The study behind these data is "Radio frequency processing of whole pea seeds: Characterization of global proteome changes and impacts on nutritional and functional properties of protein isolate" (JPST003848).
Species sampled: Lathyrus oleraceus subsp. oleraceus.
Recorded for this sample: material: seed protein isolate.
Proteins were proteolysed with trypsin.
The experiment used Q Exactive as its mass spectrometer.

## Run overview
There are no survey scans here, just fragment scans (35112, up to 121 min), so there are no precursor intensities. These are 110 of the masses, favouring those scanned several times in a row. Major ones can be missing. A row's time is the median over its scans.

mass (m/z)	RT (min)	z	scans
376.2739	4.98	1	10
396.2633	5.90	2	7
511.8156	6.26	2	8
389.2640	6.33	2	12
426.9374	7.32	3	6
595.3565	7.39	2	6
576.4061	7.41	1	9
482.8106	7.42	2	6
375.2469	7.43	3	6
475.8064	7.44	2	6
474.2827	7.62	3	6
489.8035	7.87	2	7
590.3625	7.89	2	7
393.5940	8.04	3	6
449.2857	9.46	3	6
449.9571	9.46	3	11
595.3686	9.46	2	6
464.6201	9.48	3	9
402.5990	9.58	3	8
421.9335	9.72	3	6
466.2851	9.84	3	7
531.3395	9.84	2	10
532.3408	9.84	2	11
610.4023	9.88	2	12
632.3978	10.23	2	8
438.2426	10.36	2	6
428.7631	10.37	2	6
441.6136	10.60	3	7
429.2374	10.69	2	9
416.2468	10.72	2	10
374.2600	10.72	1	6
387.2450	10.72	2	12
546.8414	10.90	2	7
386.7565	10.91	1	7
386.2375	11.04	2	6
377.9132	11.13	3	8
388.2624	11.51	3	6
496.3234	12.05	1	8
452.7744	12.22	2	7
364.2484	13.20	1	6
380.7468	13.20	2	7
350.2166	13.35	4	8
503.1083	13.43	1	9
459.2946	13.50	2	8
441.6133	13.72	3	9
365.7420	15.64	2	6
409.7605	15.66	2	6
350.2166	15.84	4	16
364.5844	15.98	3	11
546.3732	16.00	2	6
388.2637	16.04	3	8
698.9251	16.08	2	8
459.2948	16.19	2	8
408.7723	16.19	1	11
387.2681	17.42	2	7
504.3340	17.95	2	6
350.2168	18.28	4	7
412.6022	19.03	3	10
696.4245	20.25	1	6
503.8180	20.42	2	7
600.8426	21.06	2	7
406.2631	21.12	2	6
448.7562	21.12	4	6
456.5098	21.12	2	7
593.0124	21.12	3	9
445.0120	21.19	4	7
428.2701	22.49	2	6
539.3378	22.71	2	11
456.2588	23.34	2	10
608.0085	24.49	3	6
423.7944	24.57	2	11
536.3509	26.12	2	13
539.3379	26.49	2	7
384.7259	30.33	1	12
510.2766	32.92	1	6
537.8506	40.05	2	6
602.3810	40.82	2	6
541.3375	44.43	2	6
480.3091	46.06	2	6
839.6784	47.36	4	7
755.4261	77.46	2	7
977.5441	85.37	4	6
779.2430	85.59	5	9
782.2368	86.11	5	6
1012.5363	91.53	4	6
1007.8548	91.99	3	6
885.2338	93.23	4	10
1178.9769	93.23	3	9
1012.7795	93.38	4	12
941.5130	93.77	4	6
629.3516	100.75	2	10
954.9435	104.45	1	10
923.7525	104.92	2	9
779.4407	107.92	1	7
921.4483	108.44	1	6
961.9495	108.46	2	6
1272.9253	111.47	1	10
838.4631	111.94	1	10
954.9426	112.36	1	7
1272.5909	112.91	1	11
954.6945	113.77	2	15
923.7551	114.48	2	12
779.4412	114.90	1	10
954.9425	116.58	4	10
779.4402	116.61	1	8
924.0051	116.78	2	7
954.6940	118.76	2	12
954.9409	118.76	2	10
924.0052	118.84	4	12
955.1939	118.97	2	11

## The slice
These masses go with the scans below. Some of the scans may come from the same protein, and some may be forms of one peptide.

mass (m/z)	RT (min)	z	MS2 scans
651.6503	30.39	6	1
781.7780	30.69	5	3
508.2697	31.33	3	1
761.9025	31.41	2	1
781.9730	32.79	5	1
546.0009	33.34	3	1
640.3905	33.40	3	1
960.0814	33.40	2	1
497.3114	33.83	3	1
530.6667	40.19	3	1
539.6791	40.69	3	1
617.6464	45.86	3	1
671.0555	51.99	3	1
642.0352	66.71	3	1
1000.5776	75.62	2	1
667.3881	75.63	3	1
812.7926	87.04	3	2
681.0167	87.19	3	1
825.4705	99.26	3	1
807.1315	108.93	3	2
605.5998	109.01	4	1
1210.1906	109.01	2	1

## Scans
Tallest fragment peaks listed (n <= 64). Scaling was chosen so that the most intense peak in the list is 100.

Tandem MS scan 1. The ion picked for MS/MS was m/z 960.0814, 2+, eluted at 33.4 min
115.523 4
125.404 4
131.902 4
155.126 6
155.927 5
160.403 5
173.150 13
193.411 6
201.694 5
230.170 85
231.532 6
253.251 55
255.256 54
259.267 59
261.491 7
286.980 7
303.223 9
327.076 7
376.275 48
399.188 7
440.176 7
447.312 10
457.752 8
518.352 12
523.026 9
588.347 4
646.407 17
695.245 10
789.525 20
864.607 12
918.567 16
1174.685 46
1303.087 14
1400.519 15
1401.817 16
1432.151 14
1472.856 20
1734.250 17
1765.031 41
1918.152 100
Proposed peptide: (tmt)-TK(tmt)ETAANVGAAAK(tmt) (confidence 0.98)
From: Seed albumin protein of a late embryogenesis abundant group 1 (SCA, A0A8J9XGW9)
Assignments: 230.170 (cleaved tag) | 303.223 (a(1)) | 376.275 (y(1)) | 447.312 (y(2)) | 518.352 (y(3)) | 646.407 (y(5)) | 789.525 (a(3)) | 918.567 (b(4)) | 1174.685 (b(7)) | 1401.817 (b(10)) | 1472.856 (b(11))

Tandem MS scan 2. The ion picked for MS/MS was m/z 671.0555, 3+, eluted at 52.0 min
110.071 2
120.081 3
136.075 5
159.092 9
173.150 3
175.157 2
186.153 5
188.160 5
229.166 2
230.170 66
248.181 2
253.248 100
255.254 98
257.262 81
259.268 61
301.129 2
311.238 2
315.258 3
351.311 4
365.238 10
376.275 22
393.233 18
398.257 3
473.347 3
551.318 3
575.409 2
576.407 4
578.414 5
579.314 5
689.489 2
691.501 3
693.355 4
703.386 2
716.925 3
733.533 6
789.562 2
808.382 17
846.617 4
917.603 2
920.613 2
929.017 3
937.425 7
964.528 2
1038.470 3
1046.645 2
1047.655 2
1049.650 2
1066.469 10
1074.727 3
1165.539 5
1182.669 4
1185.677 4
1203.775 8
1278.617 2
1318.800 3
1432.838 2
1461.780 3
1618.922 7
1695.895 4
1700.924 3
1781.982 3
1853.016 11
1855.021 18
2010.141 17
Proposed peptide: (tmt)-YWNDEEVLK(tmt)K(tmt) (confidence 0.99)
From: STI1/HOP DP domain-containing protein (KIW84_056463, A0A9D4X3A9)
Assignments: 136.075 (Imm-Y) | 159.092 (Imm-W) | 230.170 (cleaved tag) | 365.238 (a(1)) | 376.275 (y(1)) | 393.233 (b(1)) | 473.347 (y(4)++) | 551.318 (a(2)) | 579.314 (b(2)) | 693.355 (b(3)) | 716.925 (y(8)++) | 733.533 (y(2)) | 808.382 (b(4)) | 846.617 (y(3)) | 937.425 (b(5)) | 1038.470 (a(6)) | 1066.469 (b(6)) | 1074.727 (y(5)) | 1165.539 (b(7)) | 1203.775 (y(6)) | 1278.617 (b(8)) | 1318.800 (y(7)) | 1432.838 (y(8)) | 1618.922 (y(9))

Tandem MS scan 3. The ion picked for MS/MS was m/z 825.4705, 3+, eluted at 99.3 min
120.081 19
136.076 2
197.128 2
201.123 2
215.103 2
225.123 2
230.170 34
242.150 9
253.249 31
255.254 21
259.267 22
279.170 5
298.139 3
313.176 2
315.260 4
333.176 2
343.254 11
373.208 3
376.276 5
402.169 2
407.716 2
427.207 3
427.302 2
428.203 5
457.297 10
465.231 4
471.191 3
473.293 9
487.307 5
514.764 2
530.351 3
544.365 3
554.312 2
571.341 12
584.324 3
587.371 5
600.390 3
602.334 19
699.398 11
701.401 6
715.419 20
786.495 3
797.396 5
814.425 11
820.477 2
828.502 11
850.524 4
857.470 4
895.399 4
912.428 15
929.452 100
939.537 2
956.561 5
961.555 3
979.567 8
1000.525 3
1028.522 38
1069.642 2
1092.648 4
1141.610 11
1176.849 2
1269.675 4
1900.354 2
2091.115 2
Proposed peptide: (tmt)-LNNQDDVLQLLEK(tmt)DVFL (confidence 0.99)
From: STI1/HOP DP domain-containing protein (KIW84_056463, A0A9D4X3A9)
Assignments: 120.081 (Imm-F) | 215.103 (int. DV) | 230.170 (cleaved tag) | 242.150 (int. LQ) | 279.170 (y(2)) | 315.260 (a(1)) | 343.254 (b(1)) | 457.297 (b(2)) | 473.293 (int. K(tmt)D) | 487.307 (int. EK(tmt)) | 554.312 (b(3)-NH3) | 571.341 (b(3)) | 584.324 (int. EK(tmt)D-H2O) | 600.390 (int. LEK(tmt)) | 602.334 (int. EK(tmt)D) | 699.398 (b(4)) | 701.401 (int. EK(tmt)DV) | 715.419 (int. LEK(tmt)D) | 797.396 (b(5)-NH3) | 814.425 (b(5)) | 850.524 (y(5)) | 912.428 (b(6)-NH3) | 929.452 (b(6)) | 961.555 (y(6)-H2O) | 979.567 (y(6)) | 1000.525 (a(7)) | 1028.522 (b(7)) | 1092.648 (y(7)) | 1141.610 (b(8)) | 1269.675 (b(9))

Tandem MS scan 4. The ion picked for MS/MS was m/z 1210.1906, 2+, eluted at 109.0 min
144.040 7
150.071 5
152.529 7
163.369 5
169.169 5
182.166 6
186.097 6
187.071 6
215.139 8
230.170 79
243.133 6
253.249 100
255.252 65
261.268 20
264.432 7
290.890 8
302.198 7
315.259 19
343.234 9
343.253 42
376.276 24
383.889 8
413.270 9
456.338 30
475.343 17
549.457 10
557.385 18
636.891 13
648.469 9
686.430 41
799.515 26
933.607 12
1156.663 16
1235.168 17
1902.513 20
Proposed peptide: (tmt)-ILTELLDELNIGDFEVK(tmt) (confidence 0.99)
From: phenylalanine ammonia-lyase (KIW84_062289, A0A9D4W4V8)
Assignments: 230.170 (cleaved tag) | 315.259 (a(1)) | 343.253 (b(1)) | 376.276 (y(1)) | 456.338 (b(2)) | 475.343 (y(2)) | 557.385 (b(3)) | 686.430 (b(4)) | 799.515 (b(5)) | 1156.663 (b(8))

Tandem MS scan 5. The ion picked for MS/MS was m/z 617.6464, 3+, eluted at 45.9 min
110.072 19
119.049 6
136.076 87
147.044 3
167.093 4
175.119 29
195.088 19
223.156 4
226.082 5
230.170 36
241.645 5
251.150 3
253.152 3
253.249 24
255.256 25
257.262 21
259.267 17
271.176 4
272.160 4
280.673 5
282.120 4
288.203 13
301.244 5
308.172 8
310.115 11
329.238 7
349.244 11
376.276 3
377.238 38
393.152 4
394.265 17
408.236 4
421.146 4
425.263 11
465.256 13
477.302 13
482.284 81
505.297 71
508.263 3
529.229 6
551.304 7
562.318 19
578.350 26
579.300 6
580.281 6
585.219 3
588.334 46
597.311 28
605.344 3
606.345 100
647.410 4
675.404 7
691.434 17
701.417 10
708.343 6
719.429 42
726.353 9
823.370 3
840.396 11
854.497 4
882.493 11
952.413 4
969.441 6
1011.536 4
Proposed peptide: unassigned

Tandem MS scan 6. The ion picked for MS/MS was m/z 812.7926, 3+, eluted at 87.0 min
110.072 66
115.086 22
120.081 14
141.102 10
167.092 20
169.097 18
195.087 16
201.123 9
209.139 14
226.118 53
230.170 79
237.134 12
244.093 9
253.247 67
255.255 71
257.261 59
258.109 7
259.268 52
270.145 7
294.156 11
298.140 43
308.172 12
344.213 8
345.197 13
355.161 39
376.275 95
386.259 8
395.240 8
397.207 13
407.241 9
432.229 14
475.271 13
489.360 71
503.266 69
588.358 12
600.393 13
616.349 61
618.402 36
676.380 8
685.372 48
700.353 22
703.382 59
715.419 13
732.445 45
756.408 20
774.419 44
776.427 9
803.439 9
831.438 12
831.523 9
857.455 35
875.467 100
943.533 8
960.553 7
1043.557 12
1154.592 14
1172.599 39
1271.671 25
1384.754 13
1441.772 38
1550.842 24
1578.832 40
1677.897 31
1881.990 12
Proposed peptide: (tmt)-VEERVNSLTGTSLSNELK(tmt) selected as M+2 (confidence 0.90)
From: Mannosyl-oligosaccharide glucosidase (KIW84_071977, A0A9D4ZWK6)
Assignments: 230.170 (cleaved tag) | 376.275 (y(1)) | 489.360 (y(2)) | 600.393 (y(3)-H2O) | 618.402 (y(3)) | 715.419 (y(4)-NH3) | 732.445 (y(4))

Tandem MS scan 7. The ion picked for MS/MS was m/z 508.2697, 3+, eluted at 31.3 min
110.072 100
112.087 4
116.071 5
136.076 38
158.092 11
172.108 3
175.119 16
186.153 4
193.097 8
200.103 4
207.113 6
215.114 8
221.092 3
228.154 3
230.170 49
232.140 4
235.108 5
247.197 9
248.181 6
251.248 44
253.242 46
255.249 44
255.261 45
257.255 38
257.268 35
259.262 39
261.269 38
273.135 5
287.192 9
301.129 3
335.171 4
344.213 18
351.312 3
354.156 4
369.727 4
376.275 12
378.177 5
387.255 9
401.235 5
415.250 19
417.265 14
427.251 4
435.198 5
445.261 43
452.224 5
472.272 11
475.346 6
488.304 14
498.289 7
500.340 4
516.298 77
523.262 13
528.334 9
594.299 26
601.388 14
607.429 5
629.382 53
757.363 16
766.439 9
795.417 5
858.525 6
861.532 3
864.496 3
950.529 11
Proposed peptide: (tmt)-NTALHYAAGYGR (confidence 0.99)
From: STI1/HOP DP domain-containing protein (KIW84_056463, A0A9D4X3A9)
Assignments: 110.072 (Imm-H) | 112.087 (Imm-R-NH3) | 136.076 (Imm-Y) | 158.092 (y(1)-NH3) | 175.119 (y(1)) | 193.097 (int. GY-CO) | 200.103 (int. AAG) | 207.113 (int. YA-CO) | 215.114 (y(2)-NH3) | 221.092 (int. GY) | 230.170 (cleaved tag) | 232.140 (y(2)) | 235.108 (int. YA) | 273.135 (int. HY-CO) | 301.129 (int. HY) | 344.213 (b(1)) | 378.177 (y(3)-NH3) | 417.265 (a(2)) | 427.251 (b(2)-H2O) | 435.198 (y(4)-NH3) | 445.261 (b(2)) | 452.224 (y(4)) | 488.304 (a(3)) | 498.289 (b(3)-H2O) | 516.298 (b(3)) | 523.262 (y(5)) | 594.299 (y(6)) | 601.388 (a(4)) | 629.382 (b(4)) | 757.363 (y(7)) | 766.439 (b(5))

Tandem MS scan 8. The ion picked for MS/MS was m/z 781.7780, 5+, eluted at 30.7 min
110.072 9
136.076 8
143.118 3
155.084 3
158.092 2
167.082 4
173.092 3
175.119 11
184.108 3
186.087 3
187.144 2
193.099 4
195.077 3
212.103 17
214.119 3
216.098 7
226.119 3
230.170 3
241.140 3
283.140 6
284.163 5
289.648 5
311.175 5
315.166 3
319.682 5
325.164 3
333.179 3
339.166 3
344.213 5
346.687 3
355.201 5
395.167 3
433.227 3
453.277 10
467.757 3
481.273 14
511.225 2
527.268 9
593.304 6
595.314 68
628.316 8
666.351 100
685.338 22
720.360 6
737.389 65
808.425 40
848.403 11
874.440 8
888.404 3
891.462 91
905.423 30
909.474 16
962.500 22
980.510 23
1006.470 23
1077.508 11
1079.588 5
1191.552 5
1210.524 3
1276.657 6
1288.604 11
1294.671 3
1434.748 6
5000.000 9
Proposed peptide: (tmt)-NHNAAATAVNTLGQGQNHTTGTGGNPNATGYGTGGTHR (confidence 0.99)
From: Seed albumin protein of a late embryogenesis abundant group 1 (SCA, A0A8J9XGW9)
Assignments: 110.072 (Imm-H) | 136.076 (Imm-Y) | 158.092 (y(1)-NH3) | 173.092 (int. AT) | 175.119 (y(1)) | 184.108 (int. NP-CO) | 186.087 (int. NA) | 212.103 (int. NP) | 214.119 (int. VN) | 216.098 (int. NT) | 230.170 (cleaved tag) | 241.140 (b(2)++) | 283.140 (int. PNA) | 289.648 (b(3)-NH3++) | 315.166 (int. VNT) | 325.164 (b(4)-NH3++) | 344.213 (b(1)) | 453.277 (a(2)) | 481.273 (b(2)) | 527.268 (y(5)) | 595.314 (b(3)) | 628.316 (y(6)) | 666.351 (b(4)) | 685.338 (y(7)) | 720.360 (b(5)-NH3) | 737.389 (b(5)) | 808.425 (b(6)) | 848.403 (y(8)) | 888.404 (y(19)++) | 891.462 (b(7)-H2O) | 905.423 (y(9)) | 909.474 (b(7)) | 962.500 (b(8)-H2O) | 980.510 (b(8)) | 1006.470 (y(10)) | 1077.508 (y(11)) | 1079.588 (b(9)) | 1191.552 (y(12)) | 1276.657 (b(11)-H2O) | 1288.604 (y(13)) | 1294.671 (b(11))

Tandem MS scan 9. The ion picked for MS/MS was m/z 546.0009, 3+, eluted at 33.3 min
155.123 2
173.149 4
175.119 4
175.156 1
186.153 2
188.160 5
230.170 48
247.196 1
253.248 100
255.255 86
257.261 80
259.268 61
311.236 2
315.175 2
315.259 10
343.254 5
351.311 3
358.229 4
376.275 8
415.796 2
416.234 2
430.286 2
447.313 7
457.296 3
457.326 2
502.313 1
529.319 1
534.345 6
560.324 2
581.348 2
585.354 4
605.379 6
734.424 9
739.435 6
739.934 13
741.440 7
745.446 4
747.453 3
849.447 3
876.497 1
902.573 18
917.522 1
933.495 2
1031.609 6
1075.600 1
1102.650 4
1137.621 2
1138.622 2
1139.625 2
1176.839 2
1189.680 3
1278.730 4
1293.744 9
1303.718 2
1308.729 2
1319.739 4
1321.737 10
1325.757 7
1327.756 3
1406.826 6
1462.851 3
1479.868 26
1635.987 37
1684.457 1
Proposed peptide: (tmt)-ISK(tmt)DEASAK(tmt) (confidence 0.90)
From: STI1/HOP DP domain-containing protein (KIW84_056463, A0A9D4X3A9)
Assignments: 230.170 (cleaved tag) | 315.259 (a(1)) | 343.254 (b(1)) | 376.275 (y(1)) | 430.286 (b(2)) | 447.313 (y(2)) | 534.345 (y(3)) | 605.379 (y(4)) | 734.424 (y(5)) | 849.447 (y(6)) | 902.573 (b(4)) | 1031.609 (b(5)) | 1102.650 (b(6)) | 1189.680 (b(7)) | 1293.744 (y(8)) | 1635.987 (precursor)

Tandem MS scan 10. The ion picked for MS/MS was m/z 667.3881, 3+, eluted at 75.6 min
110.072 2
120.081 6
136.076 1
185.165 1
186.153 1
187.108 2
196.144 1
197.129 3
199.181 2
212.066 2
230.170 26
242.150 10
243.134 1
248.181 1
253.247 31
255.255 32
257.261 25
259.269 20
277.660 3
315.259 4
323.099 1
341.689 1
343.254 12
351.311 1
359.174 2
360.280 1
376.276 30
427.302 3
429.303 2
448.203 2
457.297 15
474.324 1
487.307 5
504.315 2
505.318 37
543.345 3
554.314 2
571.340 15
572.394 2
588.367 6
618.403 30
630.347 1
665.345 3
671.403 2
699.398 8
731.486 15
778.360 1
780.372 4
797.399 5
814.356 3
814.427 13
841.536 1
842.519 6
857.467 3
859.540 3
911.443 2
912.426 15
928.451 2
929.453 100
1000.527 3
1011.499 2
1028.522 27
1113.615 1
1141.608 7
Against scan 3, the neutral mass is about 474.25 Da lighter. The peaks in common include scan 3's b(1), b(2), b(3), b(4), b(5), b(6), b(7) and b(8). Shifted by that mass: that scan's y(5) to 376.276 (y(1) here), y(6) to 505.318 (y(2) here), y(7) to 618.403 (y(3) here).
Proposed peptide: (tmt)-LNNQDDVLQLLEK(tmt) (confidence 0.99)
From: STI1/HOP DP domain-containing protein (KIW84_056463, A0A9D4X3A9)
Assignments: 230.170 (cleaved tag) | 242.150 (int. LQ) | 243.134 (int. LE) | 315.259 (a(1)) | 343.254 (b(1)) | 376.276 (y(1)) | 429.303 (a(2)) | 457.297 (b(2)) | 487.307 (y(2)-H2O) | 505.318 (y(2)) | 543.345 (a(3)) | 554.314 (b(3)-NH3) | 571.340 (b(3)) | 618.403 (y(3)) | 671.403 (a(4)) | 699.398 (b(4)) | 731.486 (y(4)) | 797.399 (b(5)-NH3) | 814.427 (b(5)) | 841.536 (y(5)-H2O) | 842.519 (y(5)-NH3) | 859.540 (y(5)) | 911.443 (b(6)-H2O) | 912.426 (b(6)-NH3) | 929.453 (b(6)) | 1000.527 (a(7)) | 1011.499 (b(7)-NH3) | 1028.522 (b(7)) | 1113.615 (a(8)) | 1141.608 (b(8))

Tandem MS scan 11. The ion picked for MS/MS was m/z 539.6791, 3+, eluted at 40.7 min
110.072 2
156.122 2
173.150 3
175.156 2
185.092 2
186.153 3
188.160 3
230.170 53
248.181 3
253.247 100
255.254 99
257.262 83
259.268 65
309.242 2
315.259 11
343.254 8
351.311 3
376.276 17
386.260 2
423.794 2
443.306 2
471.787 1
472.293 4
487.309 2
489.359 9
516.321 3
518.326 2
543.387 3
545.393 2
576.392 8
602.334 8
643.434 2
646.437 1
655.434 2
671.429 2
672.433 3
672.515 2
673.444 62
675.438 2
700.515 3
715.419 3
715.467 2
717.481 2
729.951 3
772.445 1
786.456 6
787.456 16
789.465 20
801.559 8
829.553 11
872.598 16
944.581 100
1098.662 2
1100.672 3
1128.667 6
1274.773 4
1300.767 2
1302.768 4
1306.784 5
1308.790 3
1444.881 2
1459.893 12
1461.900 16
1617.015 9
Proposed peptide: (tmt)-IK(tmt)EDPSLK(tmt) (confidence 0.99)
From: STI1/HOP DP domain-containing protein (KIW84_056463, A0A9D4X3A9)
Assignments: 230.170 (cleaved tag) | 315.259 (a(1)) | 343.254 (b(1)) | 376.276 (y(1)) | 489.359 (y(2)) | 576.392 (y(3)) | 602.334 (int. K(tmt)ED) | 655.434 (y(4)-H2O) | 672.515 (a(2)) | 673.444 (y(4)) | 700.515 (b(2)) | 801.559 (a(3)) | 829.553 (b(3)) | 944.581 (b(4)) | 1100.672 (a(6)) | 1128.667 (b(6)) | 1274.773 (y(7)) | 1617.015 (precursor)

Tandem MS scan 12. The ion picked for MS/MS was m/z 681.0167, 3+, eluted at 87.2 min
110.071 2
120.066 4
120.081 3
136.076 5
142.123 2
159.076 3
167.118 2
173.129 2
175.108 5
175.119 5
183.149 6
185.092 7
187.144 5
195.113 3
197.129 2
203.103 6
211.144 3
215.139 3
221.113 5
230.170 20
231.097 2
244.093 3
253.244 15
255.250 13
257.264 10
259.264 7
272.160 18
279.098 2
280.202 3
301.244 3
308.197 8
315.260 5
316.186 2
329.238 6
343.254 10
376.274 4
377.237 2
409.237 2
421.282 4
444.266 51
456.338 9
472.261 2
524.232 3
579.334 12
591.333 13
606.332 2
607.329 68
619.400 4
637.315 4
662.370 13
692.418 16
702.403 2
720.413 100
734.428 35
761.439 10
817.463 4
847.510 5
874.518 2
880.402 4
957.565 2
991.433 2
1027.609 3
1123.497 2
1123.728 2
Proposed peptide: [+229.1629]-LIYDLADQGGELC[+45.9877]SLR (confidence 0.90)
From: phenylalanine ammonia-lyase (KIW84_062289, A0A9D4W4V8)
Assignments: 136.076 (Imm-Y) | 175.119 (y(1)) | 230.170 (cleaved tag) | 315.260 (a(1)) | 343.254 (b(1)) | 456.338 (b(2)) | 524.232 (y(4)) | 619.400 (b(3)) | 637.315 (y(5)) | 734.428 (b(4)) | 847.510 (b(5)) | 880.402 (y(8)) | 991.433 (y(9)-NH3)

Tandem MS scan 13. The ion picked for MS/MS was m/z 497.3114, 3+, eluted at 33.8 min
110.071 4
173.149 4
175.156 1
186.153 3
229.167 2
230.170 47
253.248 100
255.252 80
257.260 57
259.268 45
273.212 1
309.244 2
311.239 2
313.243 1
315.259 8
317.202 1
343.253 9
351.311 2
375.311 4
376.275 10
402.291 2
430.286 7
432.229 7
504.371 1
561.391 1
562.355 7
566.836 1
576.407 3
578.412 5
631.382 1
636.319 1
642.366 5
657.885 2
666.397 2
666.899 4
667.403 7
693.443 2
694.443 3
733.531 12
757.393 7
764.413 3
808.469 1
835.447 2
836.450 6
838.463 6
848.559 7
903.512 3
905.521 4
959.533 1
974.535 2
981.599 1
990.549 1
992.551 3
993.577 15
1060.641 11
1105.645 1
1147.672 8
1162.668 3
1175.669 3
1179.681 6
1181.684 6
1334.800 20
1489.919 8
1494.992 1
Proposed peptide: (tmt)-LSPDDK(tmt)K(tmt) (confidence 0.80)
From: Heat shock cognate 70 kDa protein 2 (KIW84_035577, A0A9D5B6U8), if the peptide is right
Assignments: 230.170 (cleaved tag) | 315.259 (a(1)) | 343.253 (b(1)) | 376.275 (y(1)) | 402.291 (a(2)) | 430.286 (b(2)) | 642.366 (b(4)) | 733.531 (y(2)) | 757.393 (b(5)) | 848.559 (y(3)) | 1060.641 (y(5)) | 1147.672 (y(6)) | 1489.919 (precursor)

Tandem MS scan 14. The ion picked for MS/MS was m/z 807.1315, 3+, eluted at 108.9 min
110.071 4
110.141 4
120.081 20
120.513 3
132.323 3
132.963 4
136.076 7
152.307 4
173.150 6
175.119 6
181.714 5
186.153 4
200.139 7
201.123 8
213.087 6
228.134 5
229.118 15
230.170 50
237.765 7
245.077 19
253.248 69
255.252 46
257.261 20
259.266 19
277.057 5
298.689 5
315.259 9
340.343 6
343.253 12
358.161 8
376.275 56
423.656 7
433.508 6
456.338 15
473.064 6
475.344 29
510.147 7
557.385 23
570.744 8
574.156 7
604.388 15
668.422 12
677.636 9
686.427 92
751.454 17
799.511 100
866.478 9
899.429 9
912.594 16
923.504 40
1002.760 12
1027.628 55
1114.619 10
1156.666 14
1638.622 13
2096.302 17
Same neutral mass as scan 4, in a different charge state and at about the same time. Shared peaks include scan 4's b(1), b(2), b(3), b(4), b(5), b(8), y(1) and y(2).
Proposed peptide: (tmt)-ILTELLDELNIGDFEVK(tmt) (confidence 0.99)
From: phenylalanine ammonia-lyase (KIW84_062289, A0A9D4W4V8)
Assignments: 120.081 (Imm-F) | 200.139 (int. LN-CO) | 201.123 (int. LD-CO) | 228.134 (int. LN) | 229.118 (int. LD) | 230.170 (cleaved tag) | 245.077 (int. DE) | 315.259 (a(1)) | 343.253 (b(1)) | 358.161 (int. LDE) | 376.275 (y(1)) | 456.338 (b(2)) | 475.344 (y(2)) | 557.385 (b(3)) | 604.388 (y(3)) | 668.422 (b(4)-H2O) | 686.427 (b(4)) | 751.454 (y(4)) | 799.511 (b(5)) | 866.478 (y(5)) | 912.594 (b(6)) | 923.504 (y(6)) | 1027.628 (b(7)) | 1156.666 (b(8))

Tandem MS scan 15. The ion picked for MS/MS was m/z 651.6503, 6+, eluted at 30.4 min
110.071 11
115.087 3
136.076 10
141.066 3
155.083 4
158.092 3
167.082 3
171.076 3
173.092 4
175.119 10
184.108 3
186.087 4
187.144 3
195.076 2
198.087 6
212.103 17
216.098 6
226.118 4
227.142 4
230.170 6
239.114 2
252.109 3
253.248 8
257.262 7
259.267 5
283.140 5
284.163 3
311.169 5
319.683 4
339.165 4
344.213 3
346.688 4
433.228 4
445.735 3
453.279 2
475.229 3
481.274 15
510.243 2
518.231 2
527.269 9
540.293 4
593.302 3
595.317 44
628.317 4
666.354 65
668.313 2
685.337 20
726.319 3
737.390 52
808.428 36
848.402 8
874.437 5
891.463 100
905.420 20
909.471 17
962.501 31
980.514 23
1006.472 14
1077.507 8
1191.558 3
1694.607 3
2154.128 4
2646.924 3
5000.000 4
Same neutral mass as scan 8, in a different charge state and at about the same time. Recurring here: that scan's y(5), y(6), y(7), y(8), y(9), y(10), y(11) and y(12).
Proposed peptide: (tmt)-NHNAAATAVNTLGQGQNHTTGTGGNPNATGYGTGGTHR (confidence 0.90)
From: Seed albumin protein of a late embryogenesis abundant group 1 (SCA, A0A8J9XGW9)
Assignments: 110.071 (Imm-H) | 136.076 (Imm-Y) | 155.083 (int. AT-H2O) | 158.092 (y(1)-NH3) | 173.092 (int. AT) | 175.119 (y(1)) | 184.108 (int. NP-CO) | 186.087 (int. NA) | 198.087 (int. NT-H2O) | 212.103 (int. NP) | 216.098 (int. NT) | 230.170 (cleaved tag) | 239.114 (int. HT) | 252.109 (int. HN) | 283.140 (int. PNA) | 344.213 (b(1)) | 453.279 (a(2)) | 481.274 (b(2)) | 510.243 (y(5)-NH3) | 527.269 (y(5)) | 540.293 (b(9)++) | 595.317 (b(3)) | 628.317 (y(6)) | 666.354 (b(4)) | 668.313 (y(7)-NH3) | 685.337 (y(7)) | 737.390 (b(5)) | 808.428 (b(6)) | 848.402 (y(8)) | 891.463 (b(7)-H2O) | 905.420 (y(9)) | 909.471 (b(7)) | 962.501 (b(8)-H2O) | 980.514 (b(8)) | 1006.472 (y(10)) | 1077.507 (y(11)) | 1191.558 (y(12))

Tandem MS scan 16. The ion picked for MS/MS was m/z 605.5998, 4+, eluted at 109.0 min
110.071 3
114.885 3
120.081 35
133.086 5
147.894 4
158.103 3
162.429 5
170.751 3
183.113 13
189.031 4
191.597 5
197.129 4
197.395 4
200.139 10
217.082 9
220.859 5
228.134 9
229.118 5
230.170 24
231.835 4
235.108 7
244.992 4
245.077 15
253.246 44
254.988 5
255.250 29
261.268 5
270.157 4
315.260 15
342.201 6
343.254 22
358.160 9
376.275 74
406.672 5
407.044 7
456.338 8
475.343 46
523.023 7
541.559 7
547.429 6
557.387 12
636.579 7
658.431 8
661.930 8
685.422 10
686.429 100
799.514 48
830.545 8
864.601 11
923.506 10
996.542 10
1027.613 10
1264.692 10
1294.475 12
Same neutral mass as scan 14, in a different charge state and at about the same time. Shared peaks include that scan's b(2), b(3), b(4), b(5), b(7), y(1), y(2) and y(6).
Proposed peptide: (tmt)-ILTELLDELNIGDFEVK(tmt) (confidence 0.99)
From: phenylalanine ammonia-lyase (KIW84_062289, A0A9D4W4V8)
Assignments: 120.081 (Imm-F) | 200.139 (int. LN-CO) | 217.082 (int. DE-CO) | 228.134 (int. LN) | 229.118 (int. LD) | 230.170 (cleaved tag) | 245.077 (int. DE) | 315.260 (a(1)) | 342.201 (int. LLD) | 343.254 (b(1)) | 358.160 (int. LDE) | 376.275 (y(1)) | 456.338 (b(2)) | 475.343 (y(2)) | 557.387 (b(3)) | 658.431 (a(4)) | 686.429 (b(4)) | 799.514 (b(5)) | 923.506 (y(6)) | 1027.613 (b(7))

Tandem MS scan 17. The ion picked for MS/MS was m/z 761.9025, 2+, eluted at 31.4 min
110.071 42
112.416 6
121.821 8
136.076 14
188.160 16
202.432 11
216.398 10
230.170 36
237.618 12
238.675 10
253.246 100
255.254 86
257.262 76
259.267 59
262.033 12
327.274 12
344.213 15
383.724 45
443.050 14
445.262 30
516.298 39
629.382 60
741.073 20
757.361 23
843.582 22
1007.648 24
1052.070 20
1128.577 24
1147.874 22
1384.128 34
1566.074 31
The same neutral mass as scan 7, in a different charge state and at about the same time. Recurring here: that scan's b(1), b(2), b(3), b(4) and y(7).
Proposed peptide: (tmt)-NTALHYAAGYGR (confidence 0.90)
From: STI1/HOP DP domain-containing protein (KIW84_056463, A0A9D4X3A9)
Assignments: 110.071 (Imm-H) | 136.076 (Imm-Y) | 230.170 (cleaved tag) | 344.213 (b(1)) | 445.262 (b(2)) | 516.298 (b(3)) | 629.382 (b(4)) | 757.361 (y(7))

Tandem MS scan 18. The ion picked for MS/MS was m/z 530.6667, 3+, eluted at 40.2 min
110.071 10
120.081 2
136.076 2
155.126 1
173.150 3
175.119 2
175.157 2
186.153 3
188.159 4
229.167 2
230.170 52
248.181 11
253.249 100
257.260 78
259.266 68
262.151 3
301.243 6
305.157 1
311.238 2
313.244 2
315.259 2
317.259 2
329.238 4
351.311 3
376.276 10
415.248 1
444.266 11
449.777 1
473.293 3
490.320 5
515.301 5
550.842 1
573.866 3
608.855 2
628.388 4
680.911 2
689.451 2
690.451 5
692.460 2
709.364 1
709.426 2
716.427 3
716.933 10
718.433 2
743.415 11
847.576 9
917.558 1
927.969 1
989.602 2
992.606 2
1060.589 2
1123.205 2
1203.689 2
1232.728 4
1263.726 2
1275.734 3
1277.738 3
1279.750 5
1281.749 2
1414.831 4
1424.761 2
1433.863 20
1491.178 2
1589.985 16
Proposed peptide: (tmt)-VDALDK(tmt)NK(tmt) (confidence 0.90)
From: STI1/HOP DP domain-containing protein (KIW84_056463, A0A9D4X3A9)
Assignments: 230.170 (cleaved tag) | 301.243 (a(1)) | 329.238 (b(1)) | 376.276 (y(1)) | 444.266 (b(2)) | 473.293 (y(2)-NH3) | 490.320 (y(2)) | 515.301 (b(3)) | 550.842 (b(6)++) | 573.866 (y(6)++) | 628.388 (b(4)) | 743.415 (b(5)) | 847.576 (y(3)) | 1589.985 (precursor)

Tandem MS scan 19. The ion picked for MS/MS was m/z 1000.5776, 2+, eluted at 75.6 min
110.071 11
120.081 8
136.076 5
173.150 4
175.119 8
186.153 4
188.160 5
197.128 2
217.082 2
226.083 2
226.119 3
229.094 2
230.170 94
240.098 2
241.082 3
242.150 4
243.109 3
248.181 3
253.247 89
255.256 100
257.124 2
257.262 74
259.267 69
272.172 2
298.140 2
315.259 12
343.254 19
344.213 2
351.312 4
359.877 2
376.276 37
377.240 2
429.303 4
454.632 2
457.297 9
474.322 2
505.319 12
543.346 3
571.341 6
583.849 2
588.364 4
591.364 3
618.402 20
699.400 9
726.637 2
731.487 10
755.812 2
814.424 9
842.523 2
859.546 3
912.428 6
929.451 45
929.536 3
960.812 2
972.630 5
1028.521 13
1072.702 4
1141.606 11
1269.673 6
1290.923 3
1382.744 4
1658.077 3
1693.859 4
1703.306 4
Same neutral mass as scan 10, at another charge and at about the same time. Shared peaks include that scan's b(6), b(7), b(8), y(1), y(2), y(3), y(4) and y(5).
Proposed peptide: (tmt)-LNNQDDVLQLLEK(tmt) (confidence 0.99)
From: STI1/HOP DP domain-containing protein (KIW84_056463, A0A9D4X3A9)
Assignments: 230.170 (cleaved tag) | 315.259 (a(1)) | 343.254 (b(1)) | 376.276 (y(1)) | 429.303 (a(2)) | 457.297 (b(2)) | 505.319 (y(2)) | 543.346 (a(3)) | 571.341 (b(3)) | 618.402 (y(3)) | 699.400 (b(4)) | 731.487 (y(4)) | 814.424 (b(5)) | 842.523 (y(5)-NH3) | 859.546 (y(5)) | 912.428 (b(6)-NH3) | 929.451 (b(6)) | 972.630 (y(6)) | 1028.521 (b(7)) | 1141.606 (b(8)) | 1269.673 (b(9)) | 1382.744 (b(10))

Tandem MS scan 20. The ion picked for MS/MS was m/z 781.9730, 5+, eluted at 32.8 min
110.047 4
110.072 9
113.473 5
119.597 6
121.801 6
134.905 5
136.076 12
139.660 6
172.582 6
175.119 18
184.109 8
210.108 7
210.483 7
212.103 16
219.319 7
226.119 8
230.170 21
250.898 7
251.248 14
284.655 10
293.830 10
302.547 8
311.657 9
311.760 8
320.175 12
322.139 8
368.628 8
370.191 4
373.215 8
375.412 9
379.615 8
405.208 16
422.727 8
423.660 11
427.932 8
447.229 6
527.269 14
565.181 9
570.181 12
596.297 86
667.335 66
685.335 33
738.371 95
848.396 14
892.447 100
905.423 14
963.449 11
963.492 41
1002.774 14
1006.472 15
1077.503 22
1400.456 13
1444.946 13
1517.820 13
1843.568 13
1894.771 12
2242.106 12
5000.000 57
Relative to scan 15, this peptide measures about 0.97 Da heavier. The peaks in common include scan 15's y(1), y(5), y(7), y(8), y(9), y(10) and y(11). Shifted by that mass: scan 15's b(3) to 596.297, b(4) to 667.335, b(5) to 738.371.
Proposed peptide: (tmt)-N(deam)HNAAATAVNTLGQGQNHTTGTGGNPNATGYGTGGTHR (confidence 0.55); else (tmt)-NHN(deam)AAATAVNTLGQGQNHTTGTGGNPNATGYGTGGTHR (confidence 0.35)
The fragments leave the site open.
From: Seed albumin protein of a late embryogenesis abundant group 1 (SCA, A0A8J9XGW9)
Assignments (top candidate): 110.072 (Imm-H) | 136.076 (Imm-Y) | 175.119 (y(1)) | 184.109 (int. NP-CO) | 210.108 (y(6)+++) | 212.103 (int. NP) | 230.170 (cleaved tag) | 322.139 (int. TGY) | 405.208 (b(6)++) | 527.269 (y(5)) | 596.297 (b(3)) | 667.335 (b(4)) | 685.335 (y(7)) | 738.371 (b(5)) | 848.396 (y(8)) | 892.447 (b(7)-H2O) | 905.423 (y(9)) | 963.492 (b(8)-H2O) | 1006.472 (y(10)) | 1077.503 (y(11))

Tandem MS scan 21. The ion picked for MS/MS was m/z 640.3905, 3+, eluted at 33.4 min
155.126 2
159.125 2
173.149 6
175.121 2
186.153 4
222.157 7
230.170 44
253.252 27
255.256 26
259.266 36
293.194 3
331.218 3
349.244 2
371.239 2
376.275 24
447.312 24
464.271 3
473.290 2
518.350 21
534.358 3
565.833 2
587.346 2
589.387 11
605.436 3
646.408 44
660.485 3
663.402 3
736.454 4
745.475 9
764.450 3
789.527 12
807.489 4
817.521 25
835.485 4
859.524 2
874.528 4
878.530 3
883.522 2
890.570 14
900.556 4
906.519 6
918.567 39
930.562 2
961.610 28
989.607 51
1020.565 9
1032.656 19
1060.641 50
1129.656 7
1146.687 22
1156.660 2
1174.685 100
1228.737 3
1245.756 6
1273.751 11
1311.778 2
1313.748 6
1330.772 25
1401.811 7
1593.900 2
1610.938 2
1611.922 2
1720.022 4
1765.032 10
The same neutral mass as scan 1, in a different charge state and at about the same time. Shared peaks include that scan's b(4), b(7), b(10), y(1), y(2), y(3) and y(5).
Proposed peptide: (tmt)-TK(tmt)ETAANVGAAAK(tmt) (confidence 0.99)
From: Seed albumin protein of a late embryogenesis abundant group 1 (SCA, A0A8J9XGW9)
Assignments: 230.170 (cleaved tag) | 331.218 (b(1)) | 376.275 (y(1)) | 447.312 (y(2)) | 518.350 (y(3)) | 589.387 (y(4)) | 646.408 (y(5)) | 660.485 (a(2)) | 745.475 (y(6)) | 789.527 (a(3)) | 817.521 (b(3)) | 859.524 (y(7)) | 890.570 (a(4)) | 900.556 (b(4)-H2O) | 918.567 (b(4)) | 930.562 (y(8)) | 961.610 (a(5)) | 989.607 (b(5)) | 1060.641 (b(6)) | 1146.687 (a(7)) | 1174.685 (b(7)) | 1245.756 (a(8)) | 1273.751 (b(8)) | 1313.748 (b(9)-NH3) | 1330.772 (b(9)) | 1401.811 (b(10))

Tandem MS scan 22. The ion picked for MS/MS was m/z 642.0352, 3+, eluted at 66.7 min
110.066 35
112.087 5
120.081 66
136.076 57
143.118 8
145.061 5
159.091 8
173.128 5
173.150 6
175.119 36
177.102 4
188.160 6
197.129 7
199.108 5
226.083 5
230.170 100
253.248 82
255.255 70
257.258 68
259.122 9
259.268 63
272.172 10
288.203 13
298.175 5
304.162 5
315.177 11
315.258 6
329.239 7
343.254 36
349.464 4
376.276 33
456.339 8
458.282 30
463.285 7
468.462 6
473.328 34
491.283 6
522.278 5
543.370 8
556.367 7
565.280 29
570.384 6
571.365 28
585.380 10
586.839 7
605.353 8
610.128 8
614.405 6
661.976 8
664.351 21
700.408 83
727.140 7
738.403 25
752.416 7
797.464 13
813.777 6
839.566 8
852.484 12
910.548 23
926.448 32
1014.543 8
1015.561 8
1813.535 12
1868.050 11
Proposed peptide: (tmt)-LLEDPLYLGLQQHR (confidence 0.99)
From: Malic enzyme (KIW84_046242, A0A9D4XKS9)
Assignments: 112.087 (Imm-R-NH3) | 136.076 (Imm-Y) | 175.119 (y(1)) | 230.170 (cleaved tag) | 315.258 (a(1)) | 343.254 (b(1)) | 456.339 (b(2)) | 585.380 (b(3)) | 664.351 (y(5)-NH3) | 700.408 (b(4)) | 738.403 (y(6)) | 797.464 (b(5)) | 910.548 (b(6)) | 1014.543 (y(8))

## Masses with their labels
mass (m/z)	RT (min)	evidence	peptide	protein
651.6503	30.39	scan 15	(tmt)-NHNAAATAVNTLGQGQNHTTGTGGNPNATGYGTGGTHR	SCA
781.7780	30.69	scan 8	(tmt)-NHNAAATAVNTLGQGQNHTTGTGGNPNATGYGTGGTHR	SCA
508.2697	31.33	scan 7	(tmt)-NTALHYAAGYGR	STI1/HOP DP domain-containing protein (A0A9D4X3A9)
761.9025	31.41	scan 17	(tmt)-NTALHYAAGYGR	STI1/HOP DP domain-containing protein (A0A9D4X3A9)
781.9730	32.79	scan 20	(tmt)-N(deam)HNAAATAVNTLGQGQNHTTGTGGNPNATGYGTGGTHR (site uncertain)	SCA
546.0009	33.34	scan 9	(tmt)-ISK(tmt)DEASAK(tmt)	STI1/HOP DP domain-containing protein (A0A9D4X3A9)
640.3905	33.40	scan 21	(tmt)-TK(tmt)ETAANVGAAAK(tmt)	SCA
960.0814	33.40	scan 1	(tmt)-TK(tmt)ETAANVGAAAK(tmt)	SCA
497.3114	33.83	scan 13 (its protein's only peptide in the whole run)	(tmt)-LSPDDK(tmt)K(tmt) (uncertain)	Heat shock cognate 70 kDa protein 2 (A0A9D5B6U8), if the peptide is right (rests on one peptide)
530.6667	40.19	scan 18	(tmt)-VDALDK(tmt)NK(tmt)	STI1/HOP DP domain-containing protein (A0A9D4X3A9)
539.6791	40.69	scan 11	(tmt)-IK(tmt)EDPSLK(tmt)	STI1/HOP DP domain-containing protein (A0A9D4X3A9)
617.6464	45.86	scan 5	unknown	-
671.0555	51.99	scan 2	(tmt)-YWNDEEVLK(tmt)K(tmt)	STI1/HOP DP domain-containing protein (A0A9D4X3A9)
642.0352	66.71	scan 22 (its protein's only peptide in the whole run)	(tmt)-LLEDPLYLGLQQHR	Malic enzyme (A0A9D4XKS9) (rests on one peptide)
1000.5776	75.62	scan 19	(tmt)-LNNQDDVLQLLEK(tmt)	STI1/HOP DP domain-containing protein (A0A9D4X3A9)
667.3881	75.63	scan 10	(tmt)-LNNQDDVLQLLEK(tmt)	STI1/HOP DP domain-containing protein (A0A9D4X3A9)
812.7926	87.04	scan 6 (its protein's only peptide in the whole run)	(tmt)-VEERVNSLTGTSLSNELK(tmt) selected as M+2	Mannosyl-oligosaccharide glucosidase (A0A9D4ZWK6) (rests on one peptide)
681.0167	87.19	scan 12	[+229.1629]-LIYDLADQGGELC[+45.9877]SLR	phenylalanine ammonia-lyase (A0A9D4W4V8)
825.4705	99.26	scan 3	(tmt)-LNNQDDVLQLLEK(tmt)DVFL	STI1/HOP DP domain-containing protein (A0A9D4X3A9)
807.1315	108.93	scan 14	(tmt)-ILTELLDELNIGDFEVK(tmt)	phenylalanine ammonia-lyase (A0A9D4W4V8)
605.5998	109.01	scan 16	(tmt)-ILTELLDELNIGDFEVK(tmt)	phenylalanine ammonia-lyase (A0A9D4W4V8)
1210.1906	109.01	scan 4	(tmt)-ILTELLDELNIGDFEVK(tmt)	phenylalanine ammonia-lyase (A0A9D4W4V8)

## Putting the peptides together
- Scans 1, 8, 15, 20 and 21: 2 peptides of Seed albumin protein of a late embryogenesis abundant group 1 (SCA, A0A8J9XGW9). These scans cover residues 4-16 and 64-101 of its 101 residues.
- Scans 2, 3, 7, 9, 10, 11, 17, 18 and 19: 7 peptides of STI1/HOP DP domain-containing protein (KIW84_056463, A0A9D4X3A9). These scans cover residues 22-30, 157-164, 181-190, 282-301 and 331-347 of its 347 residues.
- Scans 4, 12, 14 and 16: 2 peptides of phenylalanine ammonia-lyase (KIW84_062289, A0A9D4W4V8). These scans cover residues 485-500 and 564-580 of its 739 residues.